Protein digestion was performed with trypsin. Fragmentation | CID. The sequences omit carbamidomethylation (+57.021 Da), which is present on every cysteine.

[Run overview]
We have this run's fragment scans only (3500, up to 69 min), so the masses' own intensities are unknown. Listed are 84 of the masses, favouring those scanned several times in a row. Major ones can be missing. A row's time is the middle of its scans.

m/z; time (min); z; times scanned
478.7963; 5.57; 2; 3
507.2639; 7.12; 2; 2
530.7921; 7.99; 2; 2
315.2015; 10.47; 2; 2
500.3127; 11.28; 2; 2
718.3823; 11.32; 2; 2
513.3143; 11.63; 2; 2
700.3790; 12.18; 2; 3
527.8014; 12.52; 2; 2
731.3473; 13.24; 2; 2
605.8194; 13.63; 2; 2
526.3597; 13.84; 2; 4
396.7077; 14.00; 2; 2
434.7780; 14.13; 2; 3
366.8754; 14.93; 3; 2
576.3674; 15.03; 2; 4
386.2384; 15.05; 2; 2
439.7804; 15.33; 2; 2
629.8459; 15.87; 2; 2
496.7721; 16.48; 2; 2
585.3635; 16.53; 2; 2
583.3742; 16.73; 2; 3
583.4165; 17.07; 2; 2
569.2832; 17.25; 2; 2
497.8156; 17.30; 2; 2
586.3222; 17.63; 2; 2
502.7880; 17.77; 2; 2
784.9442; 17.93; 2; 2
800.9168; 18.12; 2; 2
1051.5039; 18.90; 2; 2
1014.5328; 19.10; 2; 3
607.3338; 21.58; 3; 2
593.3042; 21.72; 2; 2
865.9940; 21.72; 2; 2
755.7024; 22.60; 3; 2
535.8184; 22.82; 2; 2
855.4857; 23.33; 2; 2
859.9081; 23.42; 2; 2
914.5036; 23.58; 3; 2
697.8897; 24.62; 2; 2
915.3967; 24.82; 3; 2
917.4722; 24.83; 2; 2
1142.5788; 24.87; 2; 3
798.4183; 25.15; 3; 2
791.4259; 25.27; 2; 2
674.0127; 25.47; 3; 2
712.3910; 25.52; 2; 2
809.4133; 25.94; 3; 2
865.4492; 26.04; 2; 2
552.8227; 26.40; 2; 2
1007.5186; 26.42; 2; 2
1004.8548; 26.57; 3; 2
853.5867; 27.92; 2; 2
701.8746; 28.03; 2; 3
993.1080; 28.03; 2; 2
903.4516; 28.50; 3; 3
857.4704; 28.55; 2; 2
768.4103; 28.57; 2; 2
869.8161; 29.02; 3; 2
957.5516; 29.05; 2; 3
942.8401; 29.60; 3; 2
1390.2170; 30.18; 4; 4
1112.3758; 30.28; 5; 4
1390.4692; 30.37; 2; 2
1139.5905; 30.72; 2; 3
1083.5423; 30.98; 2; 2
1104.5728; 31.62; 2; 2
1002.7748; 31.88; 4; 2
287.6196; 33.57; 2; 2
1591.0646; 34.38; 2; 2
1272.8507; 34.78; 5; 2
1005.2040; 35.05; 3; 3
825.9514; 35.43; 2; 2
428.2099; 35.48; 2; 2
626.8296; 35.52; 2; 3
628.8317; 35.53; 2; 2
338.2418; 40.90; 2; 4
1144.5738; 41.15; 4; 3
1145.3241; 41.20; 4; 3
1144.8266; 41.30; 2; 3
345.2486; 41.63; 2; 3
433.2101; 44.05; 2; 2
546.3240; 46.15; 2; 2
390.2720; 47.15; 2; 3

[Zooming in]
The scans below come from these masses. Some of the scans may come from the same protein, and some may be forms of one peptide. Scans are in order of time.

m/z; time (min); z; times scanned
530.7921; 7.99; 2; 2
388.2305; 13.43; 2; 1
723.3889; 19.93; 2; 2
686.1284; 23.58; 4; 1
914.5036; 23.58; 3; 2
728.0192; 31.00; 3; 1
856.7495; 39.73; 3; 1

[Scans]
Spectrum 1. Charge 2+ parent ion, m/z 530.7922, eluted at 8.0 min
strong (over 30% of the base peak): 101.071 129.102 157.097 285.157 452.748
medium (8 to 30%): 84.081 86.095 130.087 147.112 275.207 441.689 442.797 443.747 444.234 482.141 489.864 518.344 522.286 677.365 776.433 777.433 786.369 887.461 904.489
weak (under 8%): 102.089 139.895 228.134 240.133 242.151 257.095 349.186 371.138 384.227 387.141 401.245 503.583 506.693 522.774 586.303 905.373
Peaks accounted for:
y1 +K: 147.112
y2 +K: 275.207
y5 +CIE: 677.365
y6 +V: 776.433
y7 +Q: 904.489
y7++: 452.748
b2 +GV: 157.097
b3 +Q: 285.157
b4 +V: 384.227
b7 +CIE: 786.369
y1-NH3: 130.087
y7-NH3: 887.461
y7-H2O++: 443.747
y7-NH3++: 444.234
a2: 129.102
precursor-NH3++: 522.286
int VQ: 228.134
imm K-NH3: 84.081
imm L/I: 86.095
imm Q: 101.071
Hits:
- GVQVCIEKK | near certain, 99%

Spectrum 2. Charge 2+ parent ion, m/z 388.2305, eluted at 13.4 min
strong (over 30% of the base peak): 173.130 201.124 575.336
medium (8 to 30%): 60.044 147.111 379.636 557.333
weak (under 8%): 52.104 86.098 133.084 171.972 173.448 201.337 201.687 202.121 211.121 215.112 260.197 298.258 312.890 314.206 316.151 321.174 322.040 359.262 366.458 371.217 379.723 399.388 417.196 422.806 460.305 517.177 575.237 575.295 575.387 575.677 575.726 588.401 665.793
Peaks accounted for:
y1 +K: 147.111
y2 +I: 260.197
y3 +V: 359.262
y4 +T: 460.305
y5 +D: 575.336
b2 +SI: 201.124
b3 +D: 316.151
b4 +T: 417.196
y5-H2O: 557.333
a1: 60.044
a2: 173.130
precursor-NH3++: 379.723
int TVI: 314.206
imm L/I: 86.098
Hits:
- SIDTVIK | very likely, 90%

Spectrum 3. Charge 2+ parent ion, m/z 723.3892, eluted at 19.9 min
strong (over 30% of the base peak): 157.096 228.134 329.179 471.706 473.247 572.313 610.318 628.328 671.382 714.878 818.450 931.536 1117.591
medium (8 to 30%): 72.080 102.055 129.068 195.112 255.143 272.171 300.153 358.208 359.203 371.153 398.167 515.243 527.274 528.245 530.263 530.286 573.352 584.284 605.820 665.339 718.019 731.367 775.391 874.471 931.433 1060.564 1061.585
Peaks accounted for:
y2 +PR: 272.171
y3 +S: 359.203
y4 +N: 473.247
y5 +V: 572.313
y6 +V: 671.382
y7 +F: 818.450
y8 +I: 931.536
y9 +E: 1060.564
y10 +G: 1117.591
b2 +VG: 157.096
b3 +A: 228.134
b4 +T: 329.179
b6 +GE: 515.243
b7 +I: 628.328
b8 +F: 775.391
b9 +V: 874.471
y2-NH3: 255.143
y13-NH3++: 665.339
b7-H2O: 610.318
precursor-NH3++: 714.878
int GEI: 300.153
imm V: 72.080
imm E: 102.055
Hits:
- VGATGEIFVVNSPR | near certain, 99%

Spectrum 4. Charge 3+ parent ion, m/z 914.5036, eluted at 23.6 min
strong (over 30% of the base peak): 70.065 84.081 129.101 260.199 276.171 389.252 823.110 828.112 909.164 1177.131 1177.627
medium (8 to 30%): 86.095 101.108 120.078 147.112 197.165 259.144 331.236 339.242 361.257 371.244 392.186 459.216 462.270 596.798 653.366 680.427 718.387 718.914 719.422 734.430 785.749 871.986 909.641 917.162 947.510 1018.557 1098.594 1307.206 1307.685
Peaks accounted for:
y1 +K: 147.112
y2 +L: 260.199
y3 +A: 331.236
y4 +M: 462.270
y10: 1098.594
y13++ +PLK: 718.914
y18++: 947.510
y20++ +AA: 1018.557
y23++ +PGY: 1177.131
y25++ +FL: 1307.206
b2 +KF: 276.171
b3 +L: 389.252
b12++: 596.798
b17++: 871.986
y1-H2O: 129.101
b2-NH3: 259.144
b3-H2O: 371.244
a1: 101.108
a3: 361.257
imm P: 70.065
imm K-NH3: 84.081
imm L/I: 86.095
imm F: 120.078
y13++ M+1: 719.422
y23++ M+1: 1177.627
Hits:
- KFLPGYAAGASELPLKVHETAVMALK | near certain, 99%

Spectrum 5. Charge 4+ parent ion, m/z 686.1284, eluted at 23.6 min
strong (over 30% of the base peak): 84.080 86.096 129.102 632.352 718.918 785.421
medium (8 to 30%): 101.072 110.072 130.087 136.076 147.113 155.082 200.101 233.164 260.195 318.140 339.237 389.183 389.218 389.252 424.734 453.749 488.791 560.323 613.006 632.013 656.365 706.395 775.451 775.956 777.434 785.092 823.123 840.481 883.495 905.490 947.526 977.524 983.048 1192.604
Same neutral mass as scan 4, in a different charge state and at about the same time. Recurring here: scan 4's b3, y1, y2, y13++ and y18++.
Peaks accounted for:
y1 +K: 147.113
y2 +L: 260.195
y13++: 718.918
y14++ +L: 775.451
y15+++ +E: 560.323
y16++ +S: 883.495
y17+++ +A: 613.006
y18++ +G: 947.526
y18+++: 632.013
y19++ +A: 983.048
y23+++: 785.092
b3 +KFL: 389.252
b6 +PGY: 706.395
b7 +A: 777.434
b7++: 389.218
b8++ +A: 424.734
b9 +G: 905.490
b12 +ASE: 1192.604
y1-H2O: 129.102
y1-NH3: 130.087
int PG: 155.082
int AAG: 200.101
int PLK: 339.237
int PGYA: 389.183
imm K-NH3: 84.080
imm L/I: 86.096
imm H: 110.072
imm Y: 136.076
y18+++ M+1: 632.352
y14++ M+1: 775.956
y23+++ M+1: 785.421
Hits:
- KFLPGYAAGASELPLKVHETAVMALK | very likely, 90%

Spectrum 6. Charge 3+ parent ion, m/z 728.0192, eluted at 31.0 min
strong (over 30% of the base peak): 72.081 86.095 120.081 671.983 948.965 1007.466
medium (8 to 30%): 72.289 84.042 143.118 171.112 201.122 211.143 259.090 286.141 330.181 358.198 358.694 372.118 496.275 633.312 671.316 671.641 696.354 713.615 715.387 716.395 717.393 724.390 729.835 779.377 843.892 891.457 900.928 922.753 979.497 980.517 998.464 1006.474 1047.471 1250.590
Peaks accounted for:
y8: 979.497
y13++: 729.835
y14++ +V: 779.377
y15++ +E: 843.892
y17++ +PI: 948.965
y18++ +D: 1006.474
y18+++: 671.316
b2 +VA: 171.112
b3 +D: 286.141
b5 +PI: 496.275
b7 +EV: 724.390
a2: 143.118
int PI: 211.143
imm V: 72.081
imm L/I: 86.095
imm F: 120.081
Hits:
- VADPIEVGIAAEGLQEMFVR plus a calcium ion in place of two protons (+37.947 Da), site not determined | toss-up, 40%
- none of these | toss-up, 60%

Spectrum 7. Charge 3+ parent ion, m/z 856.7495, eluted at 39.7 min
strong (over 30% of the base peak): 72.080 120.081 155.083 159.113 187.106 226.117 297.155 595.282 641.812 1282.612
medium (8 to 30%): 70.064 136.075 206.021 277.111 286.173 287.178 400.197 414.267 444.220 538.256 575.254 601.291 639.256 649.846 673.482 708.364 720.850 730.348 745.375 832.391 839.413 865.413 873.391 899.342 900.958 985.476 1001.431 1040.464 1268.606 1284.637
Peaks accounted for:
y4: 538.256
y5 +G: 595.282
y6 +L: 708.364
y7 +M: 839.413
y12: 1282.612
y12++: 641.812
b2 +SV: 187.106
b3 +V: 286.173
b5 +EW: 601.291
b8 +FYE: 1040.464
b6-H2O: 730.348
b10-H2O: 1268.606
a2: 159.113
int PGA: 226.117
int PGAA: 297.155
int PGAAF: 444.220
imm P: 70.064
imm V: 72.080
imm F: 120.081
imm Y: 136.075
Hits:
- SVVEWFYEFVPGAAFMLGFSER | very likely, 90%

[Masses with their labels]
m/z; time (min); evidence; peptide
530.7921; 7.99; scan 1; GVQVCIEKK
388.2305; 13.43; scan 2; SIDTVIK
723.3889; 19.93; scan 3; VGATGEIFVVNSPR
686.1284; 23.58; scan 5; KFLPGYAAGASELPLKVHETAVMALK
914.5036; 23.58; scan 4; KFLPGYAAGASELPLKVHETAVMALK
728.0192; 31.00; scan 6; VADPIEVGIAAEGLQEMFVR + a calcium ion in place of two protons (+37.947 Da) (site open) (only a guess)
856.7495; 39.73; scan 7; SVVEWFYEFVPGAAFMLGFSER